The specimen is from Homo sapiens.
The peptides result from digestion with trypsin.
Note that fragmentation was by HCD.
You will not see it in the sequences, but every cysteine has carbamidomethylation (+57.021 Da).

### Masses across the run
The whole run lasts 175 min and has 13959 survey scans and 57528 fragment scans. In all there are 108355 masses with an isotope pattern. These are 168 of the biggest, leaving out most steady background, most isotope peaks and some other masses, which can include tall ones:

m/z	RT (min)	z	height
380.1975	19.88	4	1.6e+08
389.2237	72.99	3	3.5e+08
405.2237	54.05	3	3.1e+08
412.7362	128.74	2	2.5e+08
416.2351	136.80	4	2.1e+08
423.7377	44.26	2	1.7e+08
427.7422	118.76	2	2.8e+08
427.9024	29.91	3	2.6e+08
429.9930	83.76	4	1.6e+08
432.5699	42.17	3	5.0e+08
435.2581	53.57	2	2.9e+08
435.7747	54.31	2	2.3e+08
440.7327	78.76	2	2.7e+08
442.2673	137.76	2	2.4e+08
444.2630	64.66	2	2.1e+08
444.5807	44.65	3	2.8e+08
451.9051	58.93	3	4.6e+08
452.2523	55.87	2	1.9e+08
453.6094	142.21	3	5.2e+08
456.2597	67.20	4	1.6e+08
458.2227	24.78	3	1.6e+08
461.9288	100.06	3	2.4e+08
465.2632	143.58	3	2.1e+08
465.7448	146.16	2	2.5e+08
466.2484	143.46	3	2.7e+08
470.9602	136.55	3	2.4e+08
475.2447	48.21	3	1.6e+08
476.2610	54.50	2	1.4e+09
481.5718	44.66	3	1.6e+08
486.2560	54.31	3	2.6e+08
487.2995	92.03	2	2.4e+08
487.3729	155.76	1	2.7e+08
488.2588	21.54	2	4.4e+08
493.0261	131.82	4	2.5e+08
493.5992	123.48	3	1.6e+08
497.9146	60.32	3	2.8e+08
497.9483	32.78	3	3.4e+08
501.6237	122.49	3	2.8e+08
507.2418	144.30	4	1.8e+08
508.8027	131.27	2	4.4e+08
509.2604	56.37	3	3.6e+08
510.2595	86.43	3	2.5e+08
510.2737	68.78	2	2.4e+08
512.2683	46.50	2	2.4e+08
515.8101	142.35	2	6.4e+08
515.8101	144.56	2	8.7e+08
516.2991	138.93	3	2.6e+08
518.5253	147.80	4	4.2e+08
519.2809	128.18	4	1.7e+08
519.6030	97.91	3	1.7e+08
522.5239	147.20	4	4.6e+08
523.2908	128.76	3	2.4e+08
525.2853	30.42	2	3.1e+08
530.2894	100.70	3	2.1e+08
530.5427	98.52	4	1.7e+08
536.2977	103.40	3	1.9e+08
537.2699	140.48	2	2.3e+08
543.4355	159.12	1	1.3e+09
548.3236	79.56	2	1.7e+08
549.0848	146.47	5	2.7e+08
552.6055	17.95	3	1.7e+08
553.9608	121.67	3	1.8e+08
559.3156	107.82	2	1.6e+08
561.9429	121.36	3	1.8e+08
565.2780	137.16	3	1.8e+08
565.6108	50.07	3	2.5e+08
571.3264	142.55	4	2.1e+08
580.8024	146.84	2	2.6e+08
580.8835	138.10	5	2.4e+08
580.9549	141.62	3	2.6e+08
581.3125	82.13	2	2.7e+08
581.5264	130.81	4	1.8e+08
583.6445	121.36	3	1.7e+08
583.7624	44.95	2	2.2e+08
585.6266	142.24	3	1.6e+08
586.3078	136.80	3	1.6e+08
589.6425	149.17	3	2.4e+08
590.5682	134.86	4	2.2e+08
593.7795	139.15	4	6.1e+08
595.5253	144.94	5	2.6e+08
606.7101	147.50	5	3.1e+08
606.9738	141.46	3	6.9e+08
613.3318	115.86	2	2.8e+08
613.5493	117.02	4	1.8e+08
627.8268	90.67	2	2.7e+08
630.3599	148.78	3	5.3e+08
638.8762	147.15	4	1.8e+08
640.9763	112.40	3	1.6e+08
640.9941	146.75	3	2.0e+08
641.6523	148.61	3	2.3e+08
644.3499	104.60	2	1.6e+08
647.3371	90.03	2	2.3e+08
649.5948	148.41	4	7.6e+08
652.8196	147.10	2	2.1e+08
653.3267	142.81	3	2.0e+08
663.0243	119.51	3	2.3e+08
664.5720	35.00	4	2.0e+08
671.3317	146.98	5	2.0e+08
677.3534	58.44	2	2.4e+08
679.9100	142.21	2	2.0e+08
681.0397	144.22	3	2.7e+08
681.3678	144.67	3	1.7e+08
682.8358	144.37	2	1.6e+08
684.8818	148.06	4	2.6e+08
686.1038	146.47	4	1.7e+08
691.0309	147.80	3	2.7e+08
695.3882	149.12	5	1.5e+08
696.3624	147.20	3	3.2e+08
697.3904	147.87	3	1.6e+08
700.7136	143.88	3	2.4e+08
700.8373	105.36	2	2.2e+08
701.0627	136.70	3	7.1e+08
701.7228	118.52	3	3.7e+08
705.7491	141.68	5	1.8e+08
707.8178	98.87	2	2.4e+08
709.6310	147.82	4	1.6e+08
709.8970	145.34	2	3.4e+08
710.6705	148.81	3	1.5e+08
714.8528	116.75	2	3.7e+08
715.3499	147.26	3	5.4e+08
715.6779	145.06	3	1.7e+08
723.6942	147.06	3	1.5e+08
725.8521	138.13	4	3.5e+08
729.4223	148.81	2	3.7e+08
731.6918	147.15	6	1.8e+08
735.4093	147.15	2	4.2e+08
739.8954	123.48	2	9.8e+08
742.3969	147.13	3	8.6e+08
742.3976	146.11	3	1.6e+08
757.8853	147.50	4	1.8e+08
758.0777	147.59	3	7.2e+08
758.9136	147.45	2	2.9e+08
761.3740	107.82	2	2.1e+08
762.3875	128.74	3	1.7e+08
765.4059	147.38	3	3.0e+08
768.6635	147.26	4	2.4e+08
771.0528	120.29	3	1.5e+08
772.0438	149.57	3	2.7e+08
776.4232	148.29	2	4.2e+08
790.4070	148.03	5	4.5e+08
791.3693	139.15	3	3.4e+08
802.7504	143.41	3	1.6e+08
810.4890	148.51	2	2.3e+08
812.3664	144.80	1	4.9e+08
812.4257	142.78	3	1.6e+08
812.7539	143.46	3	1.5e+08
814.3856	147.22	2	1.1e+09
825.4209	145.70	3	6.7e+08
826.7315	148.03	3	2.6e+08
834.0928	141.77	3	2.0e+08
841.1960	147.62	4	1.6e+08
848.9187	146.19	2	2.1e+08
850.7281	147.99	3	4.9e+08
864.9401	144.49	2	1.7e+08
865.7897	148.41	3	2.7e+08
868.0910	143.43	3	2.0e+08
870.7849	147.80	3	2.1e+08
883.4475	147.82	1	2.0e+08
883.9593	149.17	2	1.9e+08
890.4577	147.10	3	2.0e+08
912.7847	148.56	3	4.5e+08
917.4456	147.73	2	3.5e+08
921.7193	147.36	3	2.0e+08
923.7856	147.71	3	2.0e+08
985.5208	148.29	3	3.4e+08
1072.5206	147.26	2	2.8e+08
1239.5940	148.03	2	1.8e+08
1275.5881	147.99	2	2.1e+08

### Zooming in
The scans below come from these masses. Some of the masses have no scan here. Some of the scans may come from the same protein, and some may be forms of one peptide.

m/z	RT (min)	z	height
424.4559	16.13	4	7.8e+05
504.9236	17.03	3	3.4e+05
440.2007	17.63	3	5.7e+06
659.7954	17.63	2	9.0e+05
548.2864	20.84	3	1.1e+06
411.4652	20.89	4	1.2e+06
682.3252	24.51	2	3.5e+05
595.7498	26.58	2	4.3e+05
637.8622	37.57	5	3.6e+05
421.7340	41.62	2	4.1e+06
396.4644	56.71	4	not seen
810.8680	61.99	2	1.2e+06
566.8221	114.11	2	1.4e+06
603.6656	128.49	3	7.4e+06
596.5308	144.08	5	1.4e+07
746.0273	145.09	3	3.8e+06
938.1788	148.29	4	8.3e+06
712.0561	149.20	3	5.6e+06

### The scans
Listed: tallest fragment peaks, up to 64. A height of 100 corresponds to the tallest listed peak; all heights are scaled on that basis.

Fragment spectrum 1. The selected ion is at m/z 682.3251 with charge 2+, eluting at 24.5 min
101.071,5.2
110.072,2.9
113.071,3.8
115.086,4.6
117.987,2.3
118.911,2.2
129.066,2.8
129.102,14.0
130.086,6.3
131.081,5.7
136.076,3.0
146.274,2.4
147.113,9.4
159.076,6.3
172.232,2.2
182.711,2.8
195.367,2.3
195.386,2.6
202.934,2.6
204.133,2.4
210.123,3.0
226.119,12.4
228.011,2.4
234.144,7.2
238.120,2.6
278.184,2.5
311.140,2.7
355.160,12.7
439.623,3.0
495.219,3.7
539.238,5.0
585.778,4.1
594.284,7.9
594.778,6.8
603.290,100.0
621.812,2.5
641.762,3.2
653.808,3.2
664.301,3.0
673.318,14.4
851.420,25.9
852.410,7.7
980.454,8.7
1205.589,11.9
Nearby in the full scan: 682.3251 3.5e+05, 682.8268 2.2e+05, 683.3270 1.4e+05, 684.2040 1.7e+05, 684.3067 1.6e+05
Possible sequences:
1. GTPQEPRCGFSK, probability 99%
From: Glutaredoxin-3 (GLRX3, O76003)
Fragment annotation: imm Q = 101.071 | y1-H2O = 129.102 | y1-NH3 = 130.086 | a2 = 131.081 | y1 = 147.113 | b2 = 159.076 | int. PQ = 226.119 | y2 = 234.144 | b3-H2O = 238.120 | int. PQE = 355.160 | b5-H2O = 495.219 | y10-H2O++ = 594.284 | y10-NH3++ = 594.778 | y10++ = 603.290 | y11++ = 653.808 | precursor-H2O++ = 673.318 | y7 = 851.420 | y8 = 980.454

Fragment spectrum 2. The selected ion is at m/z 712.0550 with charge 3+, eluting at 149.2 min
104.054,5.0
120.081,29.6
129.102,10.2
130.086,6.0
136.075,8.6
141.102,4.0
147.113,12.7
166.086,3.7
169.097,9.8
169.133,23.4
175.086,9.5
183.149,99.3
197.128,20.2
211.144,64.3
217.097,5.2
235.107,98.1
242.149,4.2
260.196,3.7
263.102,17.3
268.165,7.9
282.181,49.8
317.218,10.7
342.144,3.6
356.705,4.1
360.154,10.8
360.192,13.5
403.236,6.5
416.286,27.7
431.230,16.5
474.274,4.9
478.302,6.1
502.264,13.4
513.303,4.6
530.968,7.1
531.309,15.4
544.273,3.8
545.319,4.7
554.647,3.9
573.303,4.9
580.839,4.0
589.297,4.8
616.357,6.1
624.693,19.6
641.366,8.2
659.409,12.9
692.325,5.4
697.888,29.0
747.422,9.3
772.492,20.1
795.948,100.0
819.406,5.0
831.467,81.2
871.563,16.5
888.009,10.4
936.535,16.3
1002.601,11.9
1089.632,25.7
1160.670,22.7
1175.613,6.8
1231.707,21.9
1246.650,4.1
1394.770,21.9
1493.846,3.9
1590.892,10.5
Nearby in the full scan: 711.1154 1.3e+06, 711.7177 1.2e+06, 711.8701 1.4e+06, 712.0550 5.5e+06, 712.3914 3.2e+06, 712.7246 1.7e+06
Possible sequences:
1. DFPIAPVYAASMVLKDVGLK, probability 99%
From: Acetyl-CoA acetyltransferase, mitochondrial (ACAT1, P24752)
Fragment annotation: imm M = 104.054 | imm F = 120.081 | y1-H2O = 129.102 | y1-NH3 = 130.086 | imm Y = 136.075 | int. AP-CO = 141.102 | y1 = 147.113 | int. AP = 169.097 | int. PV-CO = 169.133 | int. PI-CO = 183.149 | int. PV = 197.128 | int. PI = 211.144 | a2 = 235.107 | y2 = 260.196 | b2 = 263.102 | int. APV = 268.165 | int. PIA = 282.181 | y3 = 317.218 | b3-H2O = 342.144 | b3 = 360.154 | int. PVY = 360.192 | y4 = 416.286 | int. APVY = 431.230 | int. PIAPV = 478.302 | int. PVYAA = 502.264 | y5-H2O = 513.303 | y5 = 531.309 | b5 = 544.273 | y10++ = 545.319 | y11++ = 580.839 | int. PVYAAS = 589.297 | y12++ = 616.357 | y18+++ = 624.693 | int. PIAPVY = 641.366 | y6 = 659.409 | y13++ = 697.888 | y14++ = 747.422 | y7 = 772.492 | y15++ = 795.948 | y16++ = 831.467 | y8 = 871.563 | y17++ = 888.009 | y18++ = 936.535 | y9 = 1002.601 | y10 = 1089.632 | y11 = 1160.670 | y12 = 1231.707 | y13 = 1394.770 | y14 = 1493.846 | y15 = 1590.892

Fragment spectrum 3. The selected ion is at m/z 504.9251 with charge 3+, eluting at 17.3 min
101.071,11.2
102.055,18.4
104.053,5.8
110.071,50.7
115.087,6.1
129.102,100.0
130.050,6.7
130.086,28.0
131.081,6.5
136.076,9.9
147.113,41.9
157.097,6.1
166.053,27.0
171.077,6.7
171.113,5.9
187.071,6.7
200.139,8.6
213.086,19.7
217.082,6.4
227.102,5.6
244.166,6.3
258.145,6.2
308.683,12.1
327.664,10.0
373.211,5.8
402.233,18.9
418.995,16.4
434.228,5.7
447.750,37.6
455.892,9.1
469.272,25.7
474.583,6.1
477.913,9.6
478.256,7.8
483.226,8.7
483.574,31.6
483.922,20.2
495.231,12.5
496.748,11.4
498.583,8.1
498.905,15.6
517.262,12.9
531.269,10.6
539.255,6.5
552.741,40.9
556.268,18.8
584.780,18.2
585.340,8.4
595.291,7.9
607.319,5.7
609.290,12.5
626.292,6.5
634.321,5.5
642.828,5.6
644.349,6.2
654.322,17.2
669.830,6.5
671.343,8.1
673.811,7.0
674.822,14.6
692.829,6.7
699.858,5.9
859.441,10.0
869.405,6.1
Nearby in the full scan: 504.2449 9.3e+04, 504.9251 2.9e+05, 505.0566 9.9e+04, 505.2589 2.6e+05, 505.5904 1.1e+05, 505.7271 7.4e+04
Possible sequences:
1. M[+15.9949]IRNISQHDGPTK, probability 99%
From: Kinesin-associated protein 3 (KIFAP3, Q92845)
Fragment annotation: imm Q = 101.071 | imm M = 104.053 | imm H = 110.071 | y1-H2O = 129.102 | y1-NH3 = 130.086 | y1 = 147.113 | y6++ = 327.664 | y4 = 402.233 | y5 = 517.262 | b4 = 531.269 | b9++ = 556.268 | b10++ = 584.780 | b5 = 644.349 | y6 = 654.322 | b12-H2O++ = 674.822 | b7 = 859.441 | y8 = 869.405

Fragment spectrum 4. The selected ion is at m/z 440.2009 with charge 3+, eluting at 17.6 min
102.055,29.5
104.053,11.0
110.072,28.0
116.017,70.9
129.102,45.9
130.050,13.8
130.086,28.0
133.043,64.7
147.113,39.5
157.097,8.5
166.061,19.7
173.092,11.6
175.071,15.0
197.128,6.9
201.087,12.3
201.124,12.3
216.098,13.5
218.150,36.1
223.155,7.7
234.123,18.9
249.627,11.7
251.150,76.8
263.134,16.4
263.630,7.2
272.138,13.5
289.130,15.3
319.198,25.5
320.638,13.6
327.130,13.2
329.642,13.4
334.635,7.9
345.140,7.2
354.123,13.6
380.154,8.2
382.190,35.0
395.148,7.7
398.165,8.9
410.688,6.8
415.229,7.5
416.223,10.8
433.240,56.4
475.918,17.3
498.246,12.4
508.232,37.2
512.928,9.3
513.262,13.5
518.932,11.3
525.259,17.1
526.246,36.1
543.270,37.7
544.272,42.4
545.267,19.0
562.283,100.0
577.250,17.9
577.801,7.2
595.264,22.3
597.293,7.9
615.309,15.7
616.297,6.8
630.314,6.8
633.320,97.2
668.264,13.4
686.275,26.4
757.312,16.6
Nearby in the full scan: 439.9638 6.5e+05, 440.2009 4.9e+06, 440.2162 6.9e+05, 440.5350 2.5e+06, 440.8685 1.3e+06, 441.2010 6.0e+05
Possible sequences:
1. IHMGSCAENTAK, probability 99%
From: Acetyl-CoA acetyltransferase, mitochondrial (ACAT1, P24752)
Fragment annotation: imm E = 102.055 | imm M = 104.053 | imm H = 110.072 | y1-H2O = 129.102 | y1-NH3 = 130.086 | imm C(cam) = 133.043 | y1 = 147.113 | int. TA = 173.092 | int. AE = 201.087 | y2-NH3 = 201.124 | int. NT = 216.098 | y2 = 218.150 | a2 = 223.155 | b2 = 251.150 | y3 = 319.198 | int. ENT-H2O = 327.130 | b6-H2O++ = 334.635 | int. ENT = 345.140 | b3 = 382.190 | y4-H2O = 415.229 | y4 = 433.240 | a5 = 498.246 | b5-H2O = 508.232 | b5 = 526.246 | y5-H2O = 544.272 | y5 = 562.283 | y6-H2O = 615.309 | y6-NH3 = 616.297 | y6 = 633.320 | b6-H2O = 668.264 | b6 = 686.275 | b7 = 757.312

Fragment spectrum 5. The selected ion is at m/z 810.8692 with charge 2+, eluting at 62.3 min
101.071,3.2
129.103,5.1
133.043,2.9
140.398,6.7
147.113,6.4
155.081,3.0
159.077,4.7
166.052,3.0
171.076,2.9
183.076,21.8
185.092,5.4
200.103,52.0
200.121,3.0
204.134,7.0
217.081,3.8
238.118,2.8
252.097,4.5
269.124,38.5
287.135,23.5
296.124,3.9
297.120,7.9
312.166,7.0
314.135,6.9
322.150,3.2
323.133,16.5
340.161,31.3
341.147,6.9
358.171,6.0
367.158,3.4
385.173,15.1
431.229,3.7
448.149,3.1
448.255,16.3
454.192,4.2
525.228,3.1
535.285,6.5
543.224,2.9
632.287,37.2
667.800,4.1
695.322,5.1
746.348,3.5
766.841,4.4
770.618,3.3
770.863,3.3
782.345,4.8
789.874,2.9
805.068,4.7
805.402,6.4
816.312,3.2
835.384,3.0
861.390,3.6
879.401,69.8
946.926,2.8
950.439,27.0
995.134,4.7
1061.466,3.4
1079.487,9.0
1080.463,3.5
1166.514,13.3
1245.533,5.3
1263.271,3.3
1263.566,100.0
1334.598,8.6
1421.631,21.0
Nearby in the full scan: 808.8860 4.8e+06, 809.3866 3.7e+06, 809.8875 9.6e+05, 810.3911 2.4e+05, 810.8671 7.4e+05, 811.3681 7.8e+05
Possible sequences:
1. AQSAPSEAPSCSPFGK, probability 99%
From: 55 kDa erythrocyte membrane protein (MPP1, Q00013)
Fragment annotation: imm Q = 101.071 | y1-H2O = 129.103 | imm C(cam) = 133.043 | y1 = 147.113 | int. SA = 159.077 | b2-NH3 = 183.076 | int. PS = 185.092 | b2 = 200.103 | y2 = 204.134 | int. SE = 217.081 | b3-H2O = 269.124 | b3 = 287.135 | int. PSE-H2O = 296.124 | int. PSE = 314.135 | b4-H2O = 340.161 | b4-NH3 = 341.147 | b4 = 358.171 | int. APSE = 385.173 | y4-NH3 = 431.229 | y4 = 448.255 | b6-NH3 = 525.228 | y5 = 535.285 | y12++ = 632.287 | y13++ = 667.800 | y6 = 695.322 | y15-NH3++ = 766.841 | y7 = 782.345 | y8-H2O = 861.390 | y8 = 879.401 | y9 = 950.439 | y10-H2O = 1061.466 | y10 = 1079.487 | y11 = 1166.514 | y12 = 1263.566 | y13 = 1334.598 | y14 = 1421.631

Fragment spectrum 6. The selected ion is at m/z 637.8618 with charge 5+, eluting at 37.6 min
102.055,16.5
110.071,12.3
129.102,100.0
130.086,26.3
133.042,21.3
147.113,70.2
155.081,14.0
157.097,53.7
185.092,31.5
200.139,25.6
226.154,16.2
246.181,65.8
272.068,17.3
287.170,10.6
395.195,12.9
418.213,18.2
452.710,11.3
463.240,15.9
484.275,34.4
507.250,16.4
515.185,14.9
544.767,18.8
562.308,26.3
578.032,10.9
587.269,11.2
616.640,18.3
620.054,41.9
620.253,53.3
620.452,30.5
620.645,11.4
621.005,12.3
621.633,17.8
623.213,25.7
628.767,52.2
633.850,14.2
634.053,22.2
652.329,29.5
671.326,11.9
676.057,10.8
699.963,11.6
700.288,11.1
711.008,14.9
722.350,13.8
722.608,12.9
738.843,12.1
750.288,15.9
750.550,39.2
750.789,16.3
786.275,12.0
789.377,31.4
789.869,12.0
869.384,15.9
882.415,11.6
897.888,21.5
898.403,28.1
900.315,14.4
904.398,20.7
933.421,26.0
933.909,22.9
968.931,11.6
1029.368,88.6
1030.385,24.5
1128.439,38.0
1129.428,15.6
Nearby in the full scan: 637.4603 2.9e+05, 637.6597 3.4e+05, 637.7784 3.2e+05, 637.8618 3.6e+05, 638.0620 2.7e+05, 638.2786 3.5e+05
Possible sequences:
1. SPSDCCHNQCAAGCTGPRESDCLVCRK picked at isotope +3, probability 85%
From: Epidermal growth factor receptor (EGFR, P00533)
Fragment annotation: imm E = 102.055 | imm H = 110.071 | y1-H2O = 129.102 | y1-NH3 = 130.086 | imm C(cam) = 133.042 | y1 = 147.113 | a2 = 157.097 | b2 = 185.092 | y6++ = 418.213 | y3 = 463.240 | y4 = 562.308 | precursor-NH3^5 = 633.850 | precursor-NH3^5 isotope = 634.053 | y12++ = 738.843 | y13++ = 789.377 | y14++ = 869.384 | y15++ = 897.888 | y16++ = 933.421 | y17++ = 968.931

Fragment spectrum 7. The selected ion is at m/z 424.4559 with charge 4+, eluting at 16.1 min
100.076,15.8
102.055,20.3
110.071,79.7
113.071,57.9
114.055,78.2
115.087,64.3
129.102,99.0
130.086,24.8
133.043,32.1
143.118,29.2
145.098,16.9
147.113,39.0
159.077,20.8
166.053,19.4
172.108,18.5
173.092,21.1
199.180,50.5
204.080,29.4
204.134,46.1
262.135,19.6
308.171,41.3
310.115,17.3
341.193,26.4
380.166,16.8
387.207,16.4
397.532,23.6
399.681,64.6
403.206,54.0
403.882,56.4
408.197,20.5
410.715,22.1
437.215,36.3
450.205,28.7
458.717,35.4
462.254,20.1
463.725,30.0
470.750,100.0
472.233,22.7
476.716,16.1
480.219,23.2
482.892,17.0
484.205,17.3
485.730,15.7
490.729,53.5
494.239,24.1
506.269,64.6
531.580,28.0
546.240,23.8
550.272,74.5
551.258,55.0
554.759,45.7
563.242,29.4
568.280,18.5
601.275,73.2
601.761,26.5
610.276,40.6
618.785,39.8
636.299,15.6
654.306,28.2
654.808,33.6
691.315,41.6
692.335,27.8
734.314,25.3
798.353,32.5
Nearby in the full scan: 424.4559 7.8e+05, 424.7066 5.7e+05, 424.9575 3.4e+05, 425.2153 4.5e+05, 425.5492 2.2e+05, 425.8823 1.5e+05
Possible sequences:
1. IICAQQCSGRCRGK picked at isotope +1, probability 99%
From: Epidermal growth factor receptor (EGFR, P00533)
Fragment annotation: y1-H2O = 129.102 | y1-NH3 = 130.086 | imm C(cam) = 133.043 | y1 = 147.113 | y3-NH3++ = 172.108 | a2 = 199.180 | y2 = 204.134 | b3 = 387.207 | y7++ = 410.715 | y8++ = 490.729 | y9-NH3++ = 546.240 | y9++ = 554.759 | y10-NH3++ = 610.276 | y10++ = 618.785 | y11++ = 654.306 | y11++ isotope = 654.808 | y12++ = 734.314

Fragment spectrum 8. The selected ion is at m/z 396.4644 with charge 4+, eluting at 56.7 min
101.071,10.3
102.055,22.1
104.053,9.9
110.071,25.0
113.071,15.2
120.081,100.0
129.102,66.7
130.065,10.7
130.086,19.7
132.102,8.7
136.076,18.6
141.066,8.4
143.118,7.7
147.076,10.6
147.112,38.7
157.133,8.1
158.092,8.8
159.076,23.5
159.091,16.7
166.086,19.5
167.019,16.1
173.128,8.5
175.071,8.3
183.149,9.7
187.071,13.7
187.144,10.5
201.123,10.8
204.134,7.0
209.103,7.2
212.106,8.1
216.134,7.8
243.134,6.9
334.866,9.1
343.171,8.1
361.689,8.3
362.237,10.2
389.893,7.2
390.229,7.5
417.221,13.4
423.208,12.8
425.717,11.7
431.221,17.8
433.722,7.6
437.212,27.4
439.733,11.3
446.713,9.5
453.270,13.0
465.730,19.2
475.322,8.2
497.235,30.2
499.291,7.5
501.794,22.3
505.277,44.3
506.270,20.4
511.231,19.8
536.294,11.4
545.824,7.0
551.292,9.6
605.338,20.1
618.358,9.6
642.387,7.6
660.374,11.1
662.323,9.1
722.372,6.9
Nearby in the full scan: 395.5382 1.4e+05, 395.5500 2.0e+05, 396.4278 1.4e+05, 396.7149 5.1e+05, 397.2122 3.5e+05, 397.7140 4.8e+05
Possible sequences:
1. RHELWQEELSKK, probability 99%
From: Kinesin-associated protein 3 (KIFAP3, Q92845)
Fragment annotation: imm Q = 101.071 | imm E = 102.055 | imm H = 110.071 | y1-H2O = 129.102 | y1-NH3 = 130.086 | y1 = 147.112 | imm W = 159.091 | b3++ = 212.106 | b5++ = 361.689 | y3 = 362.237 | b3 = 423.208 | b6++ = 425.717 | y4 = 475.322 | b4 = 536.294 | b5 = 722.372

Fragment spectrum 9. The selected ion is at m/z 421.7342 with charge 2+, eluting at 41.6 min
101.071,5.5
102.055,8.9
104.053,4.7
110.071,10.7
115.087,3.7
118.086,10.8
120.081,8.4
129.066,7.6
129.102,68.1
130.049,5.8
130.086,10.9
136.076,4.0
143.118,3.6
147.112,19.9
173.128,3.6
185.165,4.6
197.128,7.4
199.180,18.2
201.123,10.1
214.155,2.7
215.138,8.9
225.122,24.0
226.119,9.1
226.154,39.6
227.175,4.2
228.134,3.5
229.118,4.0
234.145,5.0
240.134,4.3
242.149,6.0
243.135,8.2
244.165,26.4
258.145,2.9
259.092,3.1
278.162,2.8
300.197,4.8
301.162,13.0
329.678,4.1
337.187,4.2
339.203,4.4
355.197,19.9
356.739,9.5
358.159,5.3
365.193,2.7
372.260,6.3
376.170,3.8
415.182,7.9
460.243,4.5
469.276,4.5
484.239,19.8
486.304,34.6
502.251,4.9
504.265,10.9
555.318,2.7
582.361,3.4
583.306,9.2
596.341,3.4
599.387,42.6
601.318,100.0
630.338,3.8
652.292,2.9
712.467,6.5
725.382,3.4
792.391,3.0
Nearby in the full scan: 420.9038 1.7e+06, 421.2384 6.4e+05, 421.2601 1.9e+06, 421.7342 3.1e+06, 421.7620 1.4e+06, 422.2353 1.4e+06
Possible sequences:
1. AGIPKEEV, probability 99%
From: Acetyl-CoA acetyltransferase, mitochondrial (ACAT1, P24752)
Fragment annotation: a2 = 101.071 | imm E = 102.055 | y1 = 118.086 | b2 = 129.066 | a3 = 214.155 | y2-H2O = 229.118 | b3 = 242.149 | y5++ = 301.162 | int. PKE-H2O = 337.187 | b4 = 339.203 | int. PKE = 355.197 | y3-H2O = 358.159 | y3 = 376.170 | int. PKEE = 484.239 | y4 = 504.265 | y5-H2O = 583.306 | b6 = 596.341 | y5 = 601.318 | b7 = 725.382

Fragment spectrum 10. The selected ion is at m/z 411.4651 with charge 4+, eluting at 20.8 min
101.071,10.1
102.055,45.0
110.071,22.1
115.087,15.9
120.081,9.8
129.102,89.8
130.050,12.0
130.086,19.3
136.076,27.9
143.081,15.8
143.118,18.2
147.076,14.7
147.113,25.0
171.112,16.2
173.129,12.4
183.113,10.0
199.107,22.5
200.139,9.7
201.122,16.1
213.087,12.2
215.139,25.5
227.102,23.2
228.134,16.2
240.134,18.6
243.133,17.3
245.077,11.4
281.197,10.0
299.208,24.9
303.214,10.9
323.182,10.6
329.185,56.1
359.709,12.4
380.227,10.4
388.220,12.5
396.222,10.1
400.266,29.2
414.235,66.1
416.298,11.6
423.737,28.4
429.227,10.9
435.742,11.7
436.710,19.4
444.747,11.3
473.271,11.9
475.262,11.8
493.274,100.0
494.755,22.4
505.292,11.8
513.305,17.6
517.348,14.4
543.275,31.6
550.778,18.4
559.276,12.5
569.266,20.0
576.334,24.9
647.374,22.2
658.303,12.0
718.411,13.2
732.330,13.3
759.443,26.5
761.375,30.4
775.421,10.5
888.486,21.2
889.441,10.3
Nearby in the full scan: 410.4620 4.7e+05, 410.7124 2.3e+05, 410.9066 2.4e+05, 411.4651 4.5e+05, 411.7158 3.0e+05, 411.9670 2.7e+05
Possible sequences:
1. KAVDEDPENQTLRK, probability 99%
From: Kinesin-associated protein 3 (KIFAP3, Q92845)
Fragment annotation: imm Q = 101.071 | imm E = 102.055 | y1-H2O = 129.102 | y1-NH3 = 130.086 | y1 = 147.113 | b2-NH3 = 183.113 | b4-NH3++ = 199.107 | b2 = 200.139 | b3-H2O = 281.197 | b3 = 299.208 | y2 = 303.214 | y8+++ = 329.185 | y6++ = 380.227 | b4-H2O = 396.222 | b4 = 414.235 | y3 = 416.298 | y7-H2O++ = 435.742 | y7++ = 444.747 | y8++ = 493.274 | y4 = 517.348 | b5 = 543.275 | b6 = 658.303 | y6 = 759.443 | y7 = 888.486

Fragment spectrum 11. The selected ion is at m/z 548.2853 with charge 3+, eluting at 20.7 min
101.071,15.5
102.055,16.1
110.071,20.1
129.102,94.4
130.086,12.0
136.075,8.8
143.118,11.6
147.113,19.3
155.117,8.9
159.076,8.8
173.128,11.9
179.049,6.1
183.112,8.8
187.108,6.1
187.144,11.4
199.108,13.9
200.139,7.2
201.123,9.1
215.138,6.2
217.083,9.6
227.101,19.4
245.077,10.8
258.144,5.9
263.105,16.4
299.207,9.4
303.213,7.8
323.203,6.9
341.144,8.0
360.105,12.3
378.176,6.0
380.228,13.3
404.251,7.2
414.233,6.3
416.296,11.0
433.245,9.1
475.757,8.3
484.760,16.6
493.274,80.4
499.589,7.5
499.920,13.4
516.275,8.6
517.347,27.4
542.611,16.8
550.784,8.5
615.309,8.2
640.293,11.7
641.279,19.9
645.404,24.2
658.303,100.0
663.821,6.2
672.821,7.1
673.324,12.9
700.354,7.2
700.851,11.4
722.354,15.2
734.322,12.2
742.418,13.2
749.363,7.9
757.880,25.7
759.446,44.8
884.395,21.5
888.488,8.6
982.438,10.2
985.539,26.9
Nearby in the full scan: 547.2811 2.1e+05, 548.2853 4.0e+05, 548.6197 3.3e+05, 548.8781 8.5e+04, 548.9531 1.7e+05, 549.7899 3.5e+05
Same neutral mass as scan 10, at another charge and at about the same time. Recurring here: that scan's y1, y2, y3, y4, y6, y6++, y7 and y8++.
Possible sequences:
1. KAVDEDPENQTLRK, probability 99%
From: Kinesin-associated protein 3 (KIFAP3, Q92845)
Fragment annotation: imm Q = 101.071 | imm E = 102.055 | y1-H2O = 129.102 | y1-NH3 = 130.086 | y1 = 147.113 | b2-NH3 = 183.112 | int. TL-CO = 187.144 | b4-NH3++ = 199.108 | b2 = 200.139 | int. TL = 215.138 | int. DE-CO = 217.083 | int. PE = 227.101 | int. DE = 245.077 | b3 = 299.207 | y2 = 303.213 | y5++ = 323.203 | int. PEN = 341.144 | int. DED = 360.105 | b7++ = 378.176 | y6++ = 380.228 | b4 = 414.233 | y3 = 416.296 | y8-NH3++ = 484.760 | y8++ = 493.274 | y4 = 517.347 | precursor-NH3+++ = 542.611 | y9++ = 550.784 | y10++ = 615.309 | b6-H2O = 640.293 | b6-NH3 = 641.279 | y5 = 645.404 | b6 = 658.303 | y11-H2O++ = 663.821 | y11++ = 672.821 | y12++ = 722.354 | y6-NH3 = 742.418 | y13-NH3++ = 749.363 | y13++ = 757.880 | y6 = 759.446 | b8 = 884.395 | y7 = 888.488 | y8 = 985.539

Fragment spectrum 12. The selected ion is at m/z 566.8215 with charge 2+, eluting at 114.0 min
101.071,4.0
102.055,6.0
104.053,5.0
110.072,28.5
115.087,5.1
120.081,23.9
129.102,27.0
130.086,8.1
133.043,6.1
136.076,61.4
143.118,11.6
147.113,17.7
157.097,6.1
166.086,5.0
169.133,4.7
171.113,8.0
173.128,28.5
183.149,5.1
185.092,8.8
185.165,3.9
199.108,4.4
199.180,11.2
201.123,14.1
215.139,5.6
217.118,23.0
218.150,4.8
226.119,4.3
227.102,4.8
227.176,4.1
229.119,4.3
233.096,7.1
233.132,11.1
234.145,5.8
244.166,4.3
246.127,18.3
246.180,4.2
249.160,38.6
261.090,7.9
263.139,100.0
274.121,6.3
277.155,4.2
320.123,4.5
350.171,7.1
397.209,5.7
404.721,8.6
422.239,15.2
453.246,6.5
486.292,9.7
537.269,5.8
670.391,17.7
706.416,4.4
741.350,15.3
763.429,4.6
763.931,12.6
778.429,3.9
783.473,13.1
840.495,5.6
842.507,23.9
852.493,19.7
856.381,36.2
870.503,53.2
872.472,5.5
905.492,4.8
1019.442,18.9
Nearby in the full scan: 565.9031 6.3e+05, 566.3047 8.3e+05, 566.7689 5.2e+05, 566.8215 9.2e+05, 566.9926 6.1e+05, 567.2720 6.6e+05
Possible sequences:
1. IVRTAELSPF, probability 70%
From: 55 kDa erythrocyte membrane protein (MPP1, Q00013), if the peptide is right
Fragment annotation: imm E = 102.055 | imm F = 120.081 | y1 = 166.086 | a2 = 185.165 | y2 = 263.139 | y3 = 350.171 | b6 = 670.391 | b7 = 783.473 | a8 = 842.507 | b8-H2O = 852.493 | b8 = 870.503

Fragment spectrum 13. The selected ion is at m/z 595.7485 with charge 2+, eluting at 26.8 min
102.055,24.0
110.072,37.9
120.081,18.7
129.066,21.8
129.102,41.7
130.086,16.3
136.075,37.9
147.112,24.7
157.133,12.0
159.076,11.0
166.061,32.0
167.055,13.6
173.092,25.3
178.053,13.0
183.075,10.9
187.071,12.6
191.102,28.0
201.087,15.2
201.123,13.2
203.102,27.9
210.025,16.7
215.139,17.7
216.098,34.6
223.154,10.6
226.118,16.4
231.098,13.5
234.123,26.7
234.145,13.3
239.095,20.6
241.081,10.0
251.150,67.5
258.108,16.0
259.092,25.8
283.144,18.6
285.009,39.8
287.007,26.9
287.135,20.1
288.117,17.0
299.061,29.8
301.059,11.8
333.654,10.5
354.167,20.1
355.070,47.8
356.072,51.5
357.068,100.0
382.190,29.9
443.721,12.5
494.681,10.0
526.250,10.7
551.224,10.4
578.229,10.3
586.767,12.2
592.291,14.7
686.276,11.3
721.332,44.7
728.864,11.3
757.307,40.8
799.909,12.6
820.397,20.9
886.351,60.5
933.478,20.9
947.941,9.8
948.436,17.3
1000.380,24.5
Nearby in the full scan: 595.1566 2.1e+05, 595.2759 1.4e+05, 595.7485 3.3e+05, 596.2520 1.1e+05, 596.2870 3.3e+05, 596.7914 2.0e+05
Compared with scan 4, the neutral mass is about 128.10 Da lighter. Shared peaks include that scan's b2, b3, b6 and b7. Shifted by that mass: scan 4's y3 to 191.102 (y2 here).
Possible sequences:
1. IHMGSCAENTA, probability 99%
From: Acetyl-CoA acetyltransferase, mitochondrial (ACAT1, P24752)
Fragment annotation: imm E = 102.055 | imm H = 110.072 | y2-H2O = 173.092 | y2 = 191.102 | a2 = 223.154 | b2 = 251.150 | y3-H2O = 287.135 | y3-NH3 = 288.117 | b3 = 382.190 | b10++ = 551.224 | b6 = 686.276 | b7 = 757.307 | b8 = 886.351

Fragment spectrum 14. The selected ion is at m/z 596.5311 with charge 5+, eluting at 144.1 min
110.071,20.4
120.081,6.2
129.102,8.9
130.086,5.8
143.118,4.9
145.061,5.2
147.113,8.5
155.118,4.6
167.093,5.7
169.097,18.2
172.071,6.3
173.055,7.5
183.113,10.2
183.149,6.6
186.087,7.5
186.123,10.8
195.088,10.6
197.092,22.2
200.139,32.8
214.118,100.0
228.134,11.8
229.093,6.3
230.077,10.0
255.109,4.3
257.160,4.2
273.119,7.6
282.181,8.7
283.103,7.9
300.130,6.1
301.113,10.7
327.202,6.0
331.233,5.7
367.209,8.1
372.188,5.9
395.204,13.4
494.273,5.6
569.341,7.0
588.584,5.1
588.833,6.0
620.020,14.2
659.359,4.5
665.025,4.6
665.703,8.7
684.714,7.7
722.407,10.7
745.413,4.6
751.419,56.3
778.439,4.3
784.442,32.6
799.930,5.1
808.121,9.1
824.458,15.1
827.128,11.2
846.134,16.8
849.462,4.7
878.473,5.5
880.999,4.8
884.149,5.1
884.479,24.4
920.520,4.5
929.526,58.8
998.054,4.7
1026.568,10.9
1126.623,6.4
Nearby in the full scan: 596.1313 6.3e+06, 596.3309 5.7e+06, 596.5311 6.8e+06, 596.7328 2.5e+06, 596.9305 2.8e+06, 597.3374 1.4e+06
Possible sequences:
1. VNINGGAVSLGHPIGMSGARIVGHLTHALK picked at isotope +2, probability 60%
2. VNIN[+0.9840]GGAVSLGHPIGMSGARIVGHLTHALK picked at isotope +1, probability 40%
The extra dalton could be deamidation or an isotope peak.
From: Acetyl-CoA acetyltransferase, mitochondrial (ACAT1, P24752)
Fragment annotation (top candidate): imm H = 110.071 | y1-H2O = 129.102 | y1-NH3 = 130.086 | int. SG = 145.061 | y1 = 147.113 | int. GH-CO = 167.093 | int. NG = 172.071 | int. GGA = 186.087 | a2 = 186.123 | int. GH = 195.088 | b2-NH3 = 197.092 | int. NI-CO = 200.139 | b2 = 214.118 | int. NI = 228.134 | int. NGG = 229.093 | int. NGGA = 300.130 | b3 = 327.202 | y3 = 331.233 | int. SLGH = 395.204 | y5 = 569.341 | y18+++ = 620.020 | y19+++ = 665.703 | y20+++ = 684.714 | y21+++ = 722.407 | y22+++ = 751.419 | y23+++ = 784.442 | y24+++ = 808.121 | y16++ = 824.458 | y25+++ = 827.128 | y26+++ = 846.134 | y17++ = 880.999 | y27+++ = 884.149 | y27+++ isotope = 884.479 | y18-H2O++ = 920.520 | y18++ = 929.526 | y19++ = 998.054 | y20++ = 1026.568 | y22++ = 1126.623

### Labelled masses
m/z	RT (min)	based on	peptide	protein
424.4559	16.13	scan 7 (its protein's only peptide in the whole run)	IICAQQCSGRCRGK picked at isotope +1	EGFR (rests on one peptide)
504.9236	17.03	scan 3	M[+15.9949]IRNISQHDGPTK	KIFAP3
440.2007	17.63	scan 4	IHMGSCAENTAK	ACAT1
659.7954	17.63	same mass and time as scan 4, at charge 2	IHMGSCAENTAK	ACAT1
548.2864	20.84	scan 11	KAVDEDPENQTLRK	KIFAP3
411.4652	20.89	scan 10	KAVDEDPENQTLRK	KIFAP3
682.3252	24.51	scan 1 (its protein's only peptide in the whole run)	GTPQEPRCGFSK	GLRX3 (rests on one peptide)
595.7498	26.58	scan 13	IHMGSCAENTA	ACAT1
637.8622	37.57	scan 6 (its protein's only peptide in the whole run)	SPSDCCHNQCAAGCTGPRESDCLVCRK picked at isotope +3	EGFR (rests on one peptide)
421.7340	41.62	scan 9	AGIPKEEV	ACAT1
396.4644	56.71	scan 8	RHELWQEELSKK	KIFAP3
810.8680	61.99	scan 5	AQSAPSEAPSCSPFGK	MPP1
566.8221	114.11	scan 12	IVRTAELSPF (uncertain)	MPP1, if the peptide is right
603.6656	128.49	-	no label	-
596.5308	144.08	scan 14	VNINGGAVSLGHPIGMSGARIVGHLTHALK picked at isotope +2 (uncertain)	ACAT1
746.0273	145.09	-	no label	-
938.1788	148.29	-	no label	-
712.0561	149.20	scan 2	DFPIAPVYAASMVLKDVGLK	ACAT1

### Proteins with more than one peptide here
- Scans 2, 4, 9, 13 and 14: 5 peptides of Acetyl-CoA acetyltransferase, mitochondrial (ACAT1, P24752). These scans cover residues 79-86, 191-202, 324-343 and 374-403 of its 427 residues.
- Scans 3, 8, 10 and 11: 3 peptides of Kinesin-associated protein 3 (KIFAP3, Q92845). These scans cover residues 233-244, 246-259 and 486-498 of its 792 residues.
- Scans 6 and 7: 2 peptides of Epidermal growth factor receptor (EGFR, P00533). These scans cover residues 213-253 of its 1210 residues.